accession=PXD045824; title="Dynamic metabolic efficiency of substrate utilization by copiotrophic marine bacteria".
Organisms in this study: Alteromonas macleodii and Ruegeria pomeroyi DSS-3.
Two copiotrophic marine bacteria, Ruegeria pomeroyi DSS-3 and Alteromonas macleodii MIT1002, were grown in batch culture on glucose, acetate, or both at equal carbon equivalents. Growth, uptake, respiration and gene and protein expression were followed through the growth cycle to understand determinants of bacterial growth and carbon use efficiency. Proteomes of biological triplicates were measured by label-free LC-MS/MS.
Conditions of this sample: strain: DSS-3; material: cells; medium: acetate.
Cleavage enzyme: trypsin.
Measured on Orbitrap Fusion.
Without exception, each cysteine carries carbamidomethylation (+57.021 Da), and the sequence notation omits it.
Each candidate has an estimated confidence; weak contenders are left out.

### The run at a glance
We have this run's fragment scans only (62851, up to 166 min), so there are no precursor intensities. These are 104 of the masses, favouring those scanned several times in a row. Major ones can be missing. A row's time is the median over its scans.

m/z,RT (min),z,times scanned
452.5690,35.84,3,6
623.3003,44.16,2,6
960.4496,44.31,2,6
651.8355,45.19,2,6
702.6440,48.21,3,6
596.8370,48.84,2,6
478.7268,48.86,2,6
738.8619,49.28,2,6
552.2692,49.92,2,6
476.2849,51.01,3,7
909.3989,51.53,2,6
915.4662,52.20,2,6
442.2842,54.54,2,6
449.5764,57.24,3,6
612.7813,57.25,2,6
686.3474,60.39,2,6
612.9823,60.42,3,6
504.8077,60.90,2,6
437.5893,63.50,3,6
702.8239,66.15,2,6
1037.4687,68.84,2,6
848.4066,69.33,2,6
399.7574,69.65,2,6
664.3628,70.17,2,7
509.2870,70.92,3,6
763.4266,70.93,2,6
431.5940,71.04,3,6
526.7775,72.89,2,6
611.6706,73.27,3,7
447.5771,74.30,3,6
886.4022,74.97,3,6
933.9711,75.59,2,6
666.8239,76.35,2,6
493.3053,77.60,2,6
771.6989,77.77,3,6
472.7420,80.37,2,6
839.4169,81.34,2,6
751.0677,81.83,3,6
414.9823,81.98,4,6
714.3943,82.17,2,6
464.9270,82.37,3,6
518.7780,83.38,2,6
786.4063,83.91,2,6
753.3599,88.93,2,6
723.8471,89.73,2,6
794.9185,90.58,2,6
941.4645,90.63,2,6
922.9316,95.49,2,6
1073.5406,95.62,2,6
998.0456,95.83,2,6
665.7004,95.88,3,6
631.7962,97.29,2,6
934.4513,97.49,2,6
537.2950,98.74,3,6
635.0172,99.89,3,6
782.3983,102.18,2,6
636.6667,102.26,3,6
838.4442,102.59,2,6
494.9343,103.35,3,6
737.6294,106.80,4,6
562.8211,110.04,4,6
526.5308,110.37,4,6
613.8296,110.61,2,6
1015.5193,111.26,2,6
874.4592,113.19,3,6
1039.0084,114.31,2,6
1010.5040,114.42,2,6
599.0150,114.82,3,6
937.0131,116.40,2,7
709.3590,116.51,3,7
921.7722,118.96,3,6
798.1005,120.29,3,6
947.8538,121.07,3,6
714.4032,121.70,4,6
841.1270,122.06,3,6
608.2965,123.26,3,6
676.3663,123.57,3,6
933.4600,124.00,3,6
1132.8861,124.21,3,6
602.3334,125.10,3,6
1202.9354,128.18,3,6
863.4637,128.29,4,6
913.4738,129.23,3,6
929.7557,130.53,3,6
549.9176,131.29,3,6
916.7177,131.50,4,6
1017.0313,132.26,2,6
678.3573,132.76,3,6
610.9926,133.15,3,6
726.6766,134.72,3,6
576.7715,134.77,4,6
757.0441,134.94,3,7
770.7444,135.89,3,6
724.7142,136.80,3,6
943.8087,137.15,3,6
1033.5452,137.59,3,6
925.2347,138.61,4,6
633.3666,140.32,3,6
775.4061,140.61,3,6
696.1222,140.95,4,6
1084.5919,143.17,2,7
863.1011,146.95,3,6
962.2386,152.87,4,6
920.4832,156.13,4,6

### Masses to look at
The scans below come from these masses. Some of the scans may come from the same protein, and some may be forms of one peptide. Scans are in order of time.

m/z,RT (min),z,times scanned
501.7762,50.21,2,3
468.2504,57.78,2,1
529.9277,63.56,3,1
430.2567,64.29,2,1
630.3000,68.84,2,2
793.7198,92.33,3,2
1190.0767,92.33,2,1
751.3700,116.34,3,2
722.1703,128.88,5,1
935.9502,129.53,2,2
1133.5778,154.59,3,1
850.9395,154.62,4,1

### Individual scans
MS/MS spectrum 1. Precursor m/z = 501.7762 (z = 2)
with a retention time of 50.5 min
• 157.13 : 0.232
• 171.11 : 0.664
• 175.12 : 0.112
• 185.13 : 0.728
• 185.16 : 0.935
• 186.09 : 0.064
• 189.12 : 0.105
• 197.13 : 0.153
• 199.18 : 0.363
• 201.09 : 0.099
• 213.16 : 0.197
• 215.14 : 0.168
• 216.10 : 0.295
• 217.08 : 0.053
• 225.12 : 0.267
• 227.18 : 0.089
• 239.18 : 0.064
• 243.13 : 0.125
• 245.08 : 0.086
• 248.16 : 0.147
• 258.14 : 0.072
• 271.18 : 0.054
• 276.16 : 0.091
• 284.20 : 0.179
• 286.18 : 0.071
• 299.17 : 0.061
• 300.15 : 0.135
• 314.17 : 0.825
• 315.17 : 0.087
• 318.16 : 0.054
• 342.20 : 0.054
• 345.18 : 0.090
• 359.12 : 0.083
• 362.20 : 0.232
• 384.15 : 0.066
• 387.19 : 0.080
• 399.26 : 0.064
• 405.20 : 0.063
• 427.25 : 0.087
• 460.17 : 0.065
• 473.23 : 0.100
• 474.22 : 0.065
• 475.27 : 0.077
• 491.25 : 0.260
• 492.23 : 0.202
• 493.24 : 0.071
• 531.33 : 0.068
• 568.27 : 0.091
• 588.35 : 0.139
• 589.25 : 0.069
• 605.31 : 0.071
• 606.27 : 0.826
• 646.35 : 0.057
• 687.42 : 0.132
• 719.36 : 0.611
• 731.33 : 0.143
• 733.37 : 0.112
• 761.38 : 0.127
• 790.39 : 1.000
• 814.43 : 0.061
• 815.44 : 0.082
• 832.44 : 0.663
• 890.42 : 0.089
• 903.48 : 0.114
Fragment ions:
ion	m/z
y8	790.39
a2	185.16
y4	492.23
b2	213.16
y9	903.48
y7	733.37
y2	276.16
y3-H2O	387.19
y2-H2O	258.14
y5	605.31
y4-H2O	474.22
GGA internal	186.09
y3	405.20
IGGA internal	299.17
Rank 1: VIGGALSEEK
Confidence: almost certain, 99%
From: Sulfonate ABC transporter, periplasmic sulfonate-binding protein (SPO3620, Q5LME3)
Further peaks fit a co-eluting peptide: AVLIDENTK/2 at m/z 501.77, with b2 171.11, y2 248.16, b3 284.20, y3 362.20, y4 491.25, y5 606.27, y6 719.36, y7 832.44

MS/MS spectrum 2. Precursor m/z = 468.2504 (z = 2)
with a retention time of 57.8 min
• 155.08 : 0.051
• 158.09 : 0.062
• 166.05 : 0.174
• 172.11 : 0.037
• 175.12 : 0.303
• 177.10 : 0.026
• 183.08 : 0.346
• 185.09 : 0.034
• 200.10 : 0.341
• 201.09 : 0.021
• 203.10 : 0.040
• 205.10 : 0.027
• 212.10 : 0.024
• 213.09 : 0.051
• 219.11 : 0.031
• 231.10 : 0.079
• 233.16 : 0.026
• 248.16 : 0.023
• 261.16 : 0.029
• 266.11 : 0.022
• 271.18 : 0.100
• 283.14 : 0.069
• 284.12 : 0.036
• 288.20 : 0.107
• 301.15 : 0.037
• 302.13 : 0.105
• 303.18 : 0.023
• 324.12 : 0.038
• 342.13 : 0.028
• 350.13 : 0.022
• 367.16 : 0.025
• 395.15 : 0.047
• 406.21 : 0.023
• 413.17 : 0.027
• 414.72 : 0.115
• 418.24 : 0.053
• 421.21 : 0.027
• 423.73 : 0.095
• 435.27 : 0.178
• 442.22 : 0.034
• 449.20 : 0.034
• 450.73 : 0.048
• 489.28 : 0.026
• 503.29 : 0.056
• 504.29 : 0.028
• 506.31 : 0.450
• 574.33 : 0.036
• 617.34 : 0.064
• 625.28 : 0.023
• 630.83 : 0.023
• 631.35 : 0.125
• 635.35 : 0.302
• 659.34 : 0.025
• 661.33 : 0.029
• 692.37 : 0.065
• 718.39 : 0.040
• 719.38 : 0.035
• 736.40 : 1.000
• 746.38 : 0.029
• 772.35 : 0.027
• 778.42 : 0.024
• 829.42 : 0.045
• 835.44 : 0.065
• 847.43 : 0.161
Fragment ions:
ion	m/z
y6	736.40
y4	506.31
b2-NH3	183.08
b2	200.10
y1	175.12
y5	635.35
y3	435.27
y7-NH3	847.43
y2	288.20
TEA internal	302.13
y2-NH3	271.18
y7-H2O^2	423.73
TE internal	231.10
b3-H2O	283.14
y5-H2O	617.34
y1-NH3	158.09
y3-NH3	418.24
TE-H2O internal	213.09
y6-H2O	718.39
TE-CO internal	203.10
a2	172.11
b3	301.15
b3-NH3	284.12
TEAF internal	449.20
AF internal	219.11
FL internal	261.16
b4-NH3	413.17
FL-CO internal	233.16
y4-NH3	489.28
EA internal	201.09
Rank 1: AQTEAFLR
Confidence: almost certain, 99%
From: Sulfonate ABC transporter, periplasmic sulfonate-binding protein (SPO3620, Q5LME3)

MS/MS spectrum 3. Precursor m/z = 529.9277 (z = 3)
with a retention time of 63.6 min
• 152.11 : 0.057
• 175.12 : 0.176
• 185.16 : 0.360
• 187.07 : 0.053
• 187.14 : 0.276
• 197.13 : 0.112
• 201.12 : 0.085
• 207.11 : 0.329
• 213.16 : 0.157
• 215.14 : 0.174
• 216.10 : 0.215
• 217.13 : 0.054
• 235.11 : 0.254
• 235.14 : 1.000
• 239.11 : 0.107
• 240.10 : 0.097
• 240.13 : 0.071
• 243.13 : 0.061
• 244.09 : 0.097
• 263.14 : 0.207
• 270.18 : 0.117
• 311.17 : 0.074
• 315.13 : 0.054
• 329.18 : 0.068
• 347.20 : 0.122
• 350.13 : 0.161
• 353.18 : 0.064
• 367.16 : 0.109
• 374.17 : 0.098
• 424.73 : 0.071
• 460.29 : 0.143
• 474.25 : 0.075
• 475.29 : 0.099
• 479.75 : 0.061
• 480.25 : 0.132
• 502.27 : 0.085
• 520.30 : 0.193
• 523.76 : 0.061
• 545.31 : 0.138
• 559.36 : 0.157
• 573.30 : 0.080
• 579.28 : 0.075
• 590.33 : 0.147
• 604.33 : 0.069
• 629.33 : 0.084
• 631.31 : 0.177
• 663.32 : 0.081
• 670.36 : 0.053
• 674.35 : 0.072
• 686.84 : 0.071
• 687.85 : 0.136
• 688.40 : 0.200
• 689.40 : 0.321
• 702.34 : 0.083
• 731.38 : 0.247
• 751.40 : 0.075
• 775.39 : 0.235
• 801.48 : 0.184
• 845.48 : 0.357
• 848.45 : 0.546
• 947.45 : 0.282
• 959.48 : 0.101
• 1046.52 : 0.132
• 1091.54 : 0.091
Fragment ions:
ion	m/z
a2	235.14
y7	848.45
b2	263.14
YAD internal	350.13
y8-NH3^2	480.25
y8-NH3	959.48
y4	475.29
PFE internal	374.17
y9	1091.54
PFEK internal	502.27
PFEKAE internal	702.34
y11^2	663.32
PFEKA internal	573.30
y6	751.40
y7^2	424.73
y5	604.33
y3-H2O	329.18
y8-H2O^2	479.75
ADQ internal	315.13
Rank 1: YVYADQPFEKAEK
Confidence: almost certain, 99%
From: Sulfonate ABC transporter, periplasmic sulfonate-binding protein (SPO3620, Q5LME3)
Further peaks fit a co-eluting peptide: LVGVVSSAVAR/2 at m/z 529.32, with y1 175.12, b2 213.16, b3 270.18, y6 590.33, y7 689.40, y9 845.48

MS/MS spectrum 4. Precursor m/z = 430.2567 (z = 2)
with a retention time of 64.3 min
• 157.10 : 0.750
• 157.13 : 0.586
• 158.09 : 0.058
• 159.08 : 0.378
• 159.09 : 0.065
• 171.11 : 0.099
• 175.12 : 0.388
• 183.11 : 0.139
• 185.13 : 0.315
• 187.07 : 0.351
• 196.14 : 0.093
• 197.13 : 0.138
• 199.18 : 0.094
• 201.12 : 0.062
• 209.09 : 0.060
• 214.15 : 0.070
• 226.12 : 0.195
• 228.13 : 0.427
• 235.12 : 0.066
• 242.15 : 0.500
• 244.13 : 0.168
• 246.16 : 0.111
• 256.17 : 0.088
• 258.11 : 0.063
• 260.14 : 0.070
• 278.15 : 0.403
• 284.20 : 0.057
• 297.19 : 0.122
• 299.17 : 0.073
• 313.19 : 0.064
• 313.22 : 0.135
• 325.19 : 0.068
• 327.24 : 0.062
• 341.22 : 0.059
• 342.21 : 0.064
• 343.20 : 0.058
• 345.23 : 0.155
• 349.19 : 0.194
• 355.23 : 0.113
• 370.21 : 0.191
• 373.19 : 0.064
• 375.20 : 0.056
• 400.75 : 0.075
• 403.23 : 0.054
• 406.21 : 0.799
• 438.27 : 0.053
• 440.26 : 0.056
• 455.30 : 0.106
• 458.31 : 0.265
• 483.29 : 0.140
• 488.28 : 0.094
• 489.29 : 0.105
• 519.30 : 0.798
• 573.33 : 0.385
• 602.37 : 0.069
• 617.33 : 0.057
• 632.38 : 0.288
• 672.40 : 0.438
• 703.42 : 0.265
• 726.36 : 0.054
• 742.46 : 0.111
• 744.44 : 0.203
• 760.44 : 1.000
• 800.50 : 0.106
Fragment ions:
ion	m/z
y8	760.44
y4	406.21
y5	519.30
b2	157.10
GAI internal	242.15
b3	228.13
y2	278.15
y6	632.38
y7	703.42
y3	349.19
a4	313.22
GAII internal	355.23
y2-H2O	260.14
IGAM internal	373.19
b4	341.22
IIG internal	284.20
Rank 1: VGAIIGAMK
Confidence: almost certain, 99%
From: Sulfonate ABC transporter, periplasmic sulfonate-binding protein (SPO3620, Q5LME3)
Further peaks fit a co-eluting peptide: LAALLAER/2 at m/z 428.77, with y1 175.12, b2 185.13, b3 256.17, y3 375.20, y4 488.28, y6 672.40

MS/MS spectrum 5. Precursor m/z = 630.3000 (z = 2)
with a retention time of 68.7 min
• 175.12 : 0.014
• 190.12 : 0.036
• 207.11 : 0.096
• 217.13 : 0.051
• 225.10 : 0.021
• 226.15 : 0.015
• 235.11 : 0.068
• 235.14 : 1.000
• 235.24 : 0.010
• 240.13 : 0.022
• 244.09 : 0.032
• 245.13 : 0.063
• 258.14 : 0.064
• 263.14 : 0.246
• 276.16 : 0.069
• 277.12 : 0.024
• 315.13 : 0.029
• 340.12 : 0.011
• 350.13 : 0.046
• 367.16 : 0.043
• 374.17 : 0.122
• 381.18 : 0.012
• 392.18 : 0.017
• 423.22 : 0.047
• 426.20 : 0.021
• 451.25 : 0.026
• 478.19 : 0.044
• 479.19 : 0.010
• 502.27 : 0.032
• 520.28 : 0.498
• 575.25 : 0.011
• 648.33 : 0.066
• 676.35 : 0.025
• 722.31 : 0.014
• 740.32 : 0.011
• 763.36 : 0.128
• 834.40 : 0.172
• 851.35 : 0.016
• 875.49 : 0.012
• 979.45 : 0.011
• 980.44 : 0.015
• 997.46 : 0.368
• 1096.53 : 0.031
Relative to scan 3, the neutral mass is about 328.18 Da lighter. Shared peaks include that scan's b2. Shifted by that mass: that scan's y5 to 276.16 (y2 here), y6 to 423.22 (y3 here), y7 to 520.28 (y4 here), y9 to 763.36 (y6 here).
Fragment ions:
ion	m/z
a2	235.14
y4	520.28
y8	997.46
b2	263.14
y7	834.40
y6	763.36
PFE internal	374.17
YA-CO internal	207.11
y2	276.16
YA internal	235.11
y5	648.33
y2-H2O	258.14
b2-H2O	245.13
y3	423.22
YAD internal	350.13
YADQ internal	478.19
DQ internal	244.09
y9	1096.53
ADQ internal	315.13
FE internal	277.12
b3	426.20
b6-H2O	722.31
y8-H2O	979.45
b6	740.32
Rank 1: YVYADQPFEK
Confidence: almost certain, 99%
From: Sulfonate ABC transporter, periplasmic sulfonate-binding protein (SPO3620, Q5LME3)

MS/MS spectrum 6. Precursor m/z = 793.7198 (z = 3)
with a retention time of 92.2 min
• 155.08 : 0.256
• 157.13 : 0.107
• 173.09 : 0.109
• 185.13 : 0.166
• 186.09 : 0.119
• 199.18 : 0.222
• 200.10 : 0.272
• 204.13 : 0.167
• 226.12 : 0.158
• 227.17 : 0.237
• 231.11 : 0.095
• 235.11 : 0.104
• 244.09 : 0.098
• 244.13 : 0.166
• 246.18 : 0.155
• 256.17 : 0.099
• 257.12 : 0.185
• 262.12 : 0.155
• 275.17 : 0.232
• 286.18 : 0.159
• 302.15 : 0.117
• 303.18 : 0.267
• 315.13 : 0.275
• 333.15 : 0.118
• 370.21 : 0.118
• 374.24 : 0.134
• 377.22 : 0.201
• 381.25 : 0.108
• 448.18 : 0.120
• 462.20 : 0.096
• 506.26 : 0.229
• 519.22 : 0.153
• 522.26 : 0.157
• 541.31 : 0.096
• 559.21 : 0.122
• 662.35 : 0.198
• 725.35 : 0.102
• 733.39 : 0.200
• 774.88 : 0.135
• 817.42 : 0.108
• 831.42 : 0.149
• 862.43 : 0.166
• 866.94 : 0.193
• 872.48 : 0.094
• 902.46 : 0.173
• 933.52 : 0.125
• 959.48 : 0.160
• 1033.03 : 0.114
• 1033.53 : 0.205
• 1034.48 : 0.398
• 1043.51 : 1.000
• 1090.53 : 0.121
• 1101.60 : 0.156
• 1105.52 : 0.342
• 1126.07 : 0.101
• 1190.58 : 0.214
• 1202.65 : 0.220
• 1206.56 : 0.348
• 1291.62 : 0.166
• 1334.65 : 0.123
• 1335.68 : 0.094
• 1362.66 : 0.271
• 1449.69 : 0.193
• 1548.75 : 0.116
Fragment ions:
ion	m/z
y10	1034.48
y12	1206.56
y11	1105.52
b4	315.13
b3	200.10
TA-H2O internal	155.08
y4	506.26
y3	377.22
y7	733.39
y6	662.35
y14	1449.69
y17^2	866.94
NAA internal	257.12
y18^2	902.46
y8	862.43
AL internal	185.13
DK internal	244.13
y19^2	959.48
y2	246.18
FN internal	262.12
y16^2	831.42
y15^2	774.88
y13	1334.65
b6-NH3	559.21
y21^2	1090.53
ADFN internal	448.18
NA internal	186.09
NAAL internal	370.21
FNA internal	333.15
y15	1548.75
TA internal	173.09
AL-CO internal	157.13
y14^2	725.35
AAL internal	256.17
AGD internal	244.09
b5	462.20
Rank 1: GAADFNAALVDKTAGDEAGVEMVK
Confidence: almost certain, 99%
From: Sulfonate ABC transporter, periplasmic sulfonate-binding protein (SPO3620, Q5LME3)

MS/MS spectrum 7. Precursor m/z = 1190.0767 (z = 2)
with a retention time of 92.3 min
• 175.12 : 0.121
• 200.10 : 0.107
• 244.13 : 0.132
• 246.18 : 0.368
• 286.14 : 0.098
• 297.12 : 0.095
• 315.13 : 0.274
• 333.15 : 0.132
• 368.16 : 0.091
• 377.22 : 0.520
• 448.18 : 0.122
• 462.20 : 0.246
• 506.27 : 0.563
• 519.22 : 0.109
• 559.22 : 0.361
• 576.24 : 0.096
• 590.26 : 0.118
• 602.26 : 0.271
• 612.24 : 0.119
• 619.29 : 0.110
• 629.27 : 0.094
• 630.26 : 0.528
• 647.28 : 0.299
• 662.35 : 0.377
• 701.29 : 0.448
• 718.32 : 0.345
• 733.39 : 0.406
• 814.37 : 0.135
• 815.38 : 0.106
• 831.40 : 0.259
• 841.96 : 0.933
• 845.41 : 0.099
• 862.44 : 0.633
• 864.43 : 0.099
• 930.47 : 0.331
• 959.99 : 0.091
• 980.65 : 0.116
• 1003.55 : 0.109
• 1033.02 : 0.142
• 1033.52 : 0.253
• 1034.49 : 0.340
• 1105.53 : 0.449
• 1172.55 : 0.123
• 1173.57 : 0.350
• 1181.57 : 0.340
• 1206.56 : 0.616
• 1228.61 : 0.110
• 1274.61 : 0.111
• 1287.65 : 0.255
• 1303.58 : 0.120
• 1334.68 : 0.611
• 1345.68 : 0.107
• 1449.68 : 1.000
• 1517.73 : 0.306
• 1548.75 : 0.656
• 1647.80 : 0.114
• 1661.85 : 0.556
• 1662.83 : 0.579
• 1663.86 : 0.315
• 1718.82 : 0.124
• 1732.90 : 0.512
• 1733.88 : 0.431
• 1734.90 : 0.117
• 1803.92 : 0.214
The same neutral mass as scan 6, in a different charge state and at about the same time. Shared peaks include scan 6's y7, y8, y10, y11, y12, y13, y14 and y15.
Fragment ions:
ion	m/z
y14	1449.68
y15	1548.75
y8	862.44
y12	1206.56
y13	1334.68
y4	506.27
y16	1661.85
b7-NH3	630.26
y3	377.22
y17	1732.90
y11	1105.53
b8-NH3	701.29
y7	733.39
y6	662.35
y2	246.18
b6-NH3	559.22
b8	718.32
parent-NH3^2	1181.57
y10	1034.49
b10	930.47
b16	1517.73
b7	647.28
b4	315.13
b9	831.40
y20^2+i	1033.52
b5	462.20
y18	1803.92
y20^2	1033.02
b9-NH3	814.37
FNA internal	333.15
DK internal	244.13
ADFN internal	448.18
a7	619.29
b14	1345.68
b3	200.10
b17-NH3^2	815.38
y8-NH3	845.41
GVE internal	286.14
b6	576.24
b4-H2O	297.12
b7-H2O	629.27
Rank 1: GAADFNAALVDKTAGDEAGVEMVK
Confidence: almost certain, 99%
From: Sulfonate ABC transporter, periplasmic sulfonate-binding protein (SPO3620, Q5LME3)

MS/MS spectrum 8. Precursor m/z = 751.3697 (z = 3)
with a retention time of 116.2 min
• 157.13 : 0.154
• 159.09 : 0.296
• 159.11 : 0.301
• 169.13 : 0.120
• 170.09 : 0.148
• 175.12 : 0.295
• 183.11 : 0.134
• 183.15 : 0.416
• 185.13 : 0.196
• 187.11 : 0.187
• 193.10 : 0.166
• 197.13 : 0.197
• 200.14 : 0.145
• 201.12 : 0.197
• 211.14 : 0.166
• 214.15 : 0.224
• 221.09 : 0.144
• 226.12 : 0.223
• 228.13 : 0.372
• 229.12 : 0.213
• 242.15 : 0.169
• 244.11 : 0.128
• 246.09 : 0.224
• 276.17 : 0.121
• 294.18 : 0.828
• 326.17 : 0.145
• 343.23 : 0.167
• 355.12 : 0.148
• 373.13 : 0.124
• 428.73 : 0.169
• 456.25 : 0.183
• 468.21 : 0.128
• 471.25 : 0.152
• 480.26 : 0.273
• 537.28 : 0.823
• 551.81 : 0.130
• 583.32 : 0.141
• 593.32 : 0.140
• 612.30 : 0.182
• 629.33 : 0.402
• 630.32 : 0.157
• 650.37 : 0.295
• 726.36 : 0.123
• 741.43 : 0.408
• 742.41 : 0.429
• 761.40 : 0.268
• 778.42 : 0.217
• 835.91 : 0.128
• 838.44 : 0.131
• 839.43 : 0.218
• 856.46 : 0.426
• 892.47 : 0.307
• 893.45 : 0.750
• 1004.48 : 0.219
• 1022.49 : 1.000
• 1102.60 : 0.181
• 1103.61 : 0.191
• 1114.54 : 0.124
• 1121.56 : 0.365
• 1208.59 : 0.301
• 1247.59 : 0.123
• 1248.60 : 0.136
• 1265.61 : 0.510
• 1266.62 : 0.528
Fragment ions:
ion	m/z
y8	1022.49
y2	294.18
y4	537.28
y7	893.45
y11+i	1266.62
y11	1265.61
b7	742.41
b8	856.46
b6	629.33
b2	228.13
y9	1121.56
SV-CO internal	159.11
y10	1208.59
immonium W	159.09
y5	650.37
y3	480.26
y6-NH3	761.40
QL-CO internal	214.15
NM internal	246.09
y8-H2O	1004.48
b8-NH3	839.43
y6	778.42
VE internal	229.12
VE-CO internal	201.12
AL internal	185.13
SV internal	187.11
b6-NH3	612.30
QL internal	242.15
b8^2	428.73
AL-CO internal	157.13
b4	471.25
EDQ-H2O internal	355.12
a2	200.14
y11-H2O+i	1248.60
b8-H2O	838.44
GW internal	244.11
EDQ internal	373.13
y11-H2O	1247.59
y2-H2O	276.17
Rank 1: LNKDSALNMGSVEDQLGWFK
Confidence: almost certain, 99%
From: Sulfonate ABC transporter, periplasmic sulfonate-binding protein (SPO3620, Q5LME3)

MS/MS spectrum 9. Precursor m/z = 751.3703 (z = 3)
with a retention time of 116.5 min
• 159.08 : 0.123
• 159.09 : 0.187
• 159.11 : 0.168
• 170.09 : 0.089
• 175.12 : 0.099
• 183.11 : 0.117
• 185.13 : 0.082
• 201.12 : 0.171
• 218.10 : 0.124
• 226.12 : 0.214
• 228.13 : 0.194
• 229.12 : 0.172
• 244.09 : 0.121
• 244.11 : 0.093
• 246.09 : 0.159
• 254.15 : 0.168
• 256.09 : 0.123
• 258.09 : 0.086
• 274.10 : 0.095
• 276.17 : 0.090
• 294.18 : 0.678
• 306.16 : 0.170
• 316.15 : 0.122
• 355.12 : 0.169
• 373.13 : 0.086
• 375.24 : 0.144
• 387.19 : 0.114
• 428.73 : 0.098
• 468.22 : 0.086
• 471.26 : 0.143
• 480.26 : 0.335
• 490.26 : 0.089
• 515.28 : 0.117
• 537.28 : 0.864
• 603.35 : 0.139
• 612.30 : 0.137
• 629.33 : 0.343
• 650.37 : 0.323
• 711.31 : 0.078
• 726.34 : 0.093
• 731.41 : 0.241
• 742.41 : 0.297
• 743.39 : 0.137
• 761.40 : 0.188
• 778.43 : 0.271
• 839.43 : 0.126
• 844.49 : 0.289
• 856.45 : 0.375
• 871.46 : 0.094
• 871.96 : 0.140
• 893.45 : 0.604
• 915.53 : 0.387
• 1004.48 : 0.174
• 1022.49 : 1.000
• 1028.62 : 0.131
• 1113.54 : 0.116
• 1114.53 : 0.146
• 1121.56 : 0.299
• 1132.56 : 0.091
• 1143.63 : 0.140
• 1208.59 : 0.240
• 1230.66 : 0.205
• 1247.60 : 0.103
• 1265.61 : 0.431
Same precursor as scan 8 and at about the same time. The peaks in common include scan 8's y4, y5, y6, y7, y8, y9, y10 and y11.
Fragment ions:
ion	m/z
y8	1022.49
y4	537.28
y2	294.18
y7	893.45
y11	1265.61
b8	856.45
b6	629.33
y3	480.26
y5	650.37
y9	1121.56
b7	742.41
y6	778.43
y10	1208.59
b2	228.13
y6-NH3	761.40
immonium W	159.09
y8-H2O	1004.48
VE internal	229.12
VE-CO internal	201.12
b6-H2O^2	306.16
EDQ-H2O internal	355.12
NM internal	246.09
b11-NH3	1114.53
b4	471.26
b6-NH3	612.30
b8-NH3	839.43
NM-CO internal	218.10
DSA-H2O internal	256.09
SA internal	159.08
SVE internal	316.15
DQ internal	244.09
b11-H2O	1113.54
DSAL internal	387.19
y11-H2O	1247.60
b8^2	428.73
DSA internal	274.10
GW internal	244.11
y2-H2O	276.17
EDQ internal	373.13
AL internal	185.13
Rank 1: LNKDSALNMGSVEDQLGWFK
Confidence: almost certain, 99%
From: Sulfonate ABC transporter, periplasmic sulfonate-binding protein (SPO3620, Q5LME3)

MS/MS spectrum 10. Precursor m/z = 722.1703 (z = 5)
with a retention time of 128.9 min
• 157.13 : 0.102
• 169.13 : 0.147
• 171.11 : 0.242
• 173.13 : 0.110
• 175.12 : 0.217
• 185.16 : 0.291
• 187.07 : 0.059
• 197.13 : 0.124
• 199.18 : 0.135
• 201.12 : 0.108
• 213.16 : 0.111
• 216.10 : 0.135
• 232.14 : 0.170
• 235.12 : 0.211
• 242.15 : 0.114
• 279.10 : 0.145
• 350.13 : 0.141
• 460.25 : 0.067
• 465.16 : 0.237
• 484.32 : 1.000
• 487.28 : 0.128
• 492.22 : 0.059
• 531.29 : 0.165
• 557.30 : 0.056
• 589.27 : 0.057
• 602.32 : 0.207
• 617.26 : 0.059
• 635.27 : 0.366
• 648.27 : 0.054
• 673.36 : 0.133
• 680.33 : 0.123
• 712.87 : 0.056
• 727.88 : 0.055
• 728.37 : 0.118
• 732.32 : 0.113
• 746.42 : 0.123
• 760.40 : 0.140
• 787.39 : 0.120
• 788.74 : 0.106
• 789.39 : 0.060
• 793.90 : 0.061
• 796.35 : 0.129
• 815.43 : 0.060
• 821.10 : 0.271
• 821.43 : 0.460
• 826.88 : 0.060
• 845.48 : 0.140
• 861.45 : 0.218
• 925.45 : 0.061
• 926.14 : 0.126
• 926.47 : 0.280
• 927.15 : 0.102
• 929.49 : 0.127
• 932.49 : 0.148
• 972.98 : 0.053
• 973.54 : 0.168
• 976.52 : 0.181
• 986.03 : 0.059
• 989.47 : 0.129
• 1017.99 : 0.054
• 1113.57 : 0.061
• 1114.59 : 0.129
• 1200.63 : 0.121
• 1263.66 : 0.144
Fragment ions:
ion	m/z
a2	185.16
y9	861.45
y1	175.12
y6	602.32
b20-H2O^2	976.52
y2	232.14
y5	531.29
AYD internal	350.13
y8	760.40
y7	673.36
GAL internal	242.15
b2	213.16
y4	460.25
b23^2	1113.57
b15^2	727.88
Rank 1: VIGGALSEEKGIDGQMILASNAAYDAGLTSAAALDGR at M+1
Confidence: highly likely, 90%
From: Sulfonate ABC transporter, periplasmic sulfonate-binding protein (SPO3620, Q5LME3)

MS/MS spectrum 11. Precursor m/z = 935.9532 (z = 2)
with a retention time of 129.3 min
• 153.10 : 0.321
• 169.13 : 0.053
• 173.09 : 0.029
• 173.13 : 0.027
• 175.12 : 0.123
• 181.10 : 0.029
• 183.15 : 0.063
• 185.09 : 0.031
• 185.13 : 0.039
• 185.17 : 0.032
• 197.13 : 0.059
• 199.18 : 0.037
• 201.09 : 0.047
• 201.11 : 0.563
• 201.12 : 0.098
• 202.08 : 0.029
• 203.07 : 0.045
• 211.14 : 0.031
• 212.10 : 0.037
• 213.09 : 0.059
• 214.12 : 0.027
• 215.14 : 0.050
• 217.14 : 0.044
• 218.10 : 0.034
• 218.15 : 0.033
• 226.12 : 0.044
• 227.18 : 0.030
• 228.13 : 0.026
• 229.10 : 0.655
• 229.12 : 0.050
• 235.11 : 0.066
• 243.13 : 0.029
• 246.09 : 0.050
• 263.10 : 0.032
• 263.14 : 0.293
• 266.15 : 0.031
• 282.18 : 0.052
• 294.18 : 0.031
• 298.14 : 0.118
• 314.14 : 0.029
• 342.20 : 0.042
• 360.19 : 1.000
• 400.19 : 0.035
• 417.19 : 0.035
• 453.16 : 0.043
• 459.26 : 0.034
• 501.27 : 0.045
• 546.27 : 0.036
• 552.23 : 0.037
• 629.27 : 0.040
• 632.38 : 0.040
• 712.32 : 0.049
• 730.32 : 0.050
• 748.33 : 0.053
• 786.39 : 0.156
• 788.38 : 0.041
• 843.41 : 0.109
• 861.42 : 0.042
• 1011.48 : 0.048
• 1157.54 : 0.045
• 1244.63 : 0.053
Fragment ions:
ion	m/z
y3	360.19
y2	263.14
b3-H2O	298.14
b8-H2O	843.41
b7	748.33
b7-H2O	730.32
b2	203.07
DSSY internal	453.16
b8	861.42
y4	459.26
Rank 1: DSITTETLVDSSYVPMI
Confidence: highly likely, 90%
From: Sulfonate ABC transporter, periplasmic sulfonate-binding protein (SPO3620, Q5LME3)

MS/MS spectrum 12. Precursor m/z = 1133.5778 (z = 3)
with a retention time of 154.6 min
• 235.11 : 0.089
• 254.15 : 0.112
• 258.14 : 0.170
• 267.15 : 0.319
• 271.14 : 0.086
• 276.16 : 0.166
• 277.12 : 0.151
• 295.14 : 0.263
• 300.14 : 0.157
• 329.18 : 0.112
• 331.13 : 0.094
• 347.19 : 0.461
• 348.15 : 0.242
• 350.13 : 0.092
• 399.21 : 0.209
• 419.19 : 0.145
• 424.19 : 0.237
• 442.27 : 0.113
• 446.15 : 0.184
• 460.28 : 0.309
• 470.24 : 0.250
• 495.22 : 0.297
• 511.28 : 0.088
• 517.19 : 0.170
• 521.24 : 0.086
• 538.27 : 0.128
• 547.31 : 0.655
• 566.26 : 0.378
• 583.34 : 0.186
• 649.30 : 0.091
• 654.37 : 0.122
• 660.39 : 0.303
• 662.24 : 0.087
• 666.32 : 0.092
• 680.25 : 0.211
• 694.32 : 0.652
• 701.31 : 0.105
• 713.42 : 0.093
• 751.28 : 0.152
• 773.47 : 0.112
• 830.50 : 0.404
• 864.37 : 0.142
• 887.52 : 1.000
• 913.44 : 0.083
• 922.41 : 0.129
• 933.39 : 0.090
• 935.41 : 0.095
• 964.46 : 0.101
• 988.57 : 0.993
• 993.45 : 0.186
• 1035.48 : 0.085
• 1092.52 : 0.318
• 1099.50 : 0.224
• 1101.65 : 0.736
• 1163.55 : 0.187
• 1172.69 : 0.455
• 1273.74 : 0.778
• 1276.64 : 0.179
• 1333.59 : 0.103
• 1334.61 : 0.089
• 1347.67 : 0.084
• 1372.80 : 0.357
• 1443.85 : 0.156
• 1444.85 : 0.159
Fragment ions:
ion	m/z
y9	887.52
y10	988.57
y13	1273.74
y11	1101.65
y5	547.31
b6	694.32
y3	347.19
y12	1172.69
y8	830.50
b5	566.26
y14	1372.80
a2	267.15
b10	1092.52
y4	460.28
y6	660.39
b4	495.22
b2	295.14
PMAVA internal	470.24
FEA internal	348.15
b3	424.19
PMAV internal	399.21
b11	1163.55
b9	993.45
b12	1276.64
y2-H2O	258.14
y2	276.16
y15+i	1444.85
PMA internal	300.14
y15	1443.85
FE internal	277.12
FEAA internal	419.19
b8	922.41
a5	538.27
y4-H2O	442.27
y7	773.47
y3-H2O	329.18
ASGD internal	331.13
y15-H2O^2	713.42
a6	666.32
ADY internal	350.13
YA internal	235.11
AAQ internal	271.14
b13	1347.67
Rank 1: FFEAAQPMAVAIASGDADYAVTAITGGLISLAEK
Confidence: almost certain, 99%
From: Sulfonate ABC transporter, periplasmic sulfonate-binding protein (SPO3620, Q5LME3)

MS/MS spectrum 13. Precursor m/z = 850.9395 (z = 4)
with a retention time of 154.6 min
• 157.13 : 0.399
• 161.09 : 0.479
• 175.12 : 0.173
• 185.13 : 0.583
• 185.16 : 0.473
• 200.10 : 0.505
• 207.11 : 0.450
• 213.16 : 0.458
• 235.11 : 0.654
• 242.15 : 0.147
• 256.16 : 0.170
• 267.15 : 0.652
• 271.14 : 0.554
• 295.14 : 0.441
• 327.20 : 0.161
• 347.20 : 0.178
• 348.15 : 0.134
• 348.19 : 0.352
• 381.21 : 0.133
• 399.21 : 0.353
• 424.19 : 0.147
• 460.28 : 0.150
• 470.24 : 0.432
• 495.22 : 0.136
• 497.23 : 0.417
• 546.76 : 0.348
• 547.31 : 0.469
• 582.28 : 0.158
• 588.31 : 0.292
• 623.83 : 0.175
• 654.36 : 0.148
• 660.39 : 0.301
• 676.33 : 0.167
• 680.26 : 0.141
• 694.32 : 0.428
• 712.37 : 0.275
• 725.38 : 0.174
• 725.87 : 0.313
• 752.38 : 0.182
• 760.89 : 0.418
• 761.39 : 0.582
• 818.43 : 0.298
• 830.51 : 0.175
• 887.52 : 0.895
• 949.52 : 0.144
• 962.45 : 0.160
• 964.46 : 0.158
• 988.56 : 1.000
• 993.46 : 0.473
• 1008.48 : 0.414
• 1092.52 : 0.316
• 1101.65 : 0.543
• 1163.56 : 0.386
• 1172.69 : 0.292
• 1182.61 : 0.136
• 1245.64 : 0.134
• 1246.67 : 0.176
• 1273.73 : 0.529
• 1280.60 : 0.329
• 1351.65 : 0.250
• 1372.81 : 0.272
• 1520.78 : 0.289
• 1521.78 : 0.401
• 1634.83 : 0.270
Fragment ions:
ion	m/z
y10	988.56
y9	887.52
a2	267.15
AAQ internal	271.14
y11	1101.65
y13	1273.73
b9	993.46
y5	547.31
b2	295.14
PMAVA internal	470.24
b6	694.32
b11	1163.56
PMAV internal	399.21
b10	1092.52
y6	660.39
y12	1172.69
y14	1372.81
y3	347.20
y8	830.51
AIA internal	256.16
y4	460.28
AVA internal	242.15
b3	424.19
b4	495.22
FEA internal	348.15
Rank 1: FFEAAQPMAVAIASGDADYAVTAITGGLISLAEK at M+2
Confidence: almost certain, 99%
From: Sulfonate ABC transporter, periplasmic sulfonate-binding protein (SPO3620, Q5LME3)

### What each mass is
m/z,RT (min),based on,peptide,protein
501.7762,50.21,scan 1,VIGGALSEEK,"Sulfonate ABC transporter, periplasmic sulfonate-binding protein (Q5LME3)"
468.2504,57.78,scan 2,AQTEAFLR,"Sulfonate ABC transporter, periplasmic sulfonate-binding protein (Q5LME3)"
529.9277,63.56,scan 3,YVYADQPFEKAEK,"Sulfonate ABC transporter, periplasmic sulfonate-binding protein (Q5LME3)"
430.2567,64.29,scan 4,VGAIIGAMK,"Sulfonate ABC transporter, periplasmic sulfonate-binding protein (Q5LME3)"
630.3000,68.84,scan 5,YVYADQPFEK,"Sulfonate ABC transporter, periplasmic sulfonate-binding protein (Q5LME3)"
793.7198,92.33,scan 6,GAADFNAALVDKTAGDEAGVEMVK,"Sulfonate ABC transporter, periplasmic sulfonate-binding protein (Q5LME3)"
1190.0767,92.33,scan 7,GAADFNAALVDKTAGDEAGVEMVK,"Sulfonate ABC transporter, periplasmic sulfonate-binding protein (Q5LME3)"
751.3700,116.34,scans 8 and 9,LNKDSALNMGSVEDQLGWFK,"Sulfonate ABC transporter, periplasmic sulfonate-binding protein (Q5LME3)"
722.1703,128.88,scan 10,VIGGALSEEKGIDGQMILASNAAYDAGLTSAAALDGR at M+1,"Sulfonate ABC transporter, periplasmic sulfonate-binding protein (Q5LME3)"
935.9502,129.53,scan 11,DSITTETLVDSSYVPMI,"Sulfonate ABC transporter, periplasmic sulfonate-binding protein (Q5LME3)"
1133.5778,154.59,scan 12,FFEAAQPMAVAIASGDADYAVTAITGGLISLAEK,"Sulfonate ABC transporter, periplasmic sulfonate-binding protein (Q5LME3)"
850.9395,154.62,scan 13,FFEAAQPMAVAIASGDADYAVTAITGGLISLAEK at M+2,"Sulfonate ABC transporter, periplasmic sulfonate-binding protein (Q5LME3)"

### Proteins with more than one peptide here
- Scans 1, 2, 3, 4, 5, 6, 7, 8, 9, 10, 11, 12 and 13: 10 peptides of Sulfonate ABC transporter, periplasmic sulfonate-binding protein (SPO3620, Q5LME3). These scans cover residues 66-99, 104-140, 174-182, 235-242, 247-270, 275-287, 296-315 and 322-338 of its 338 residues.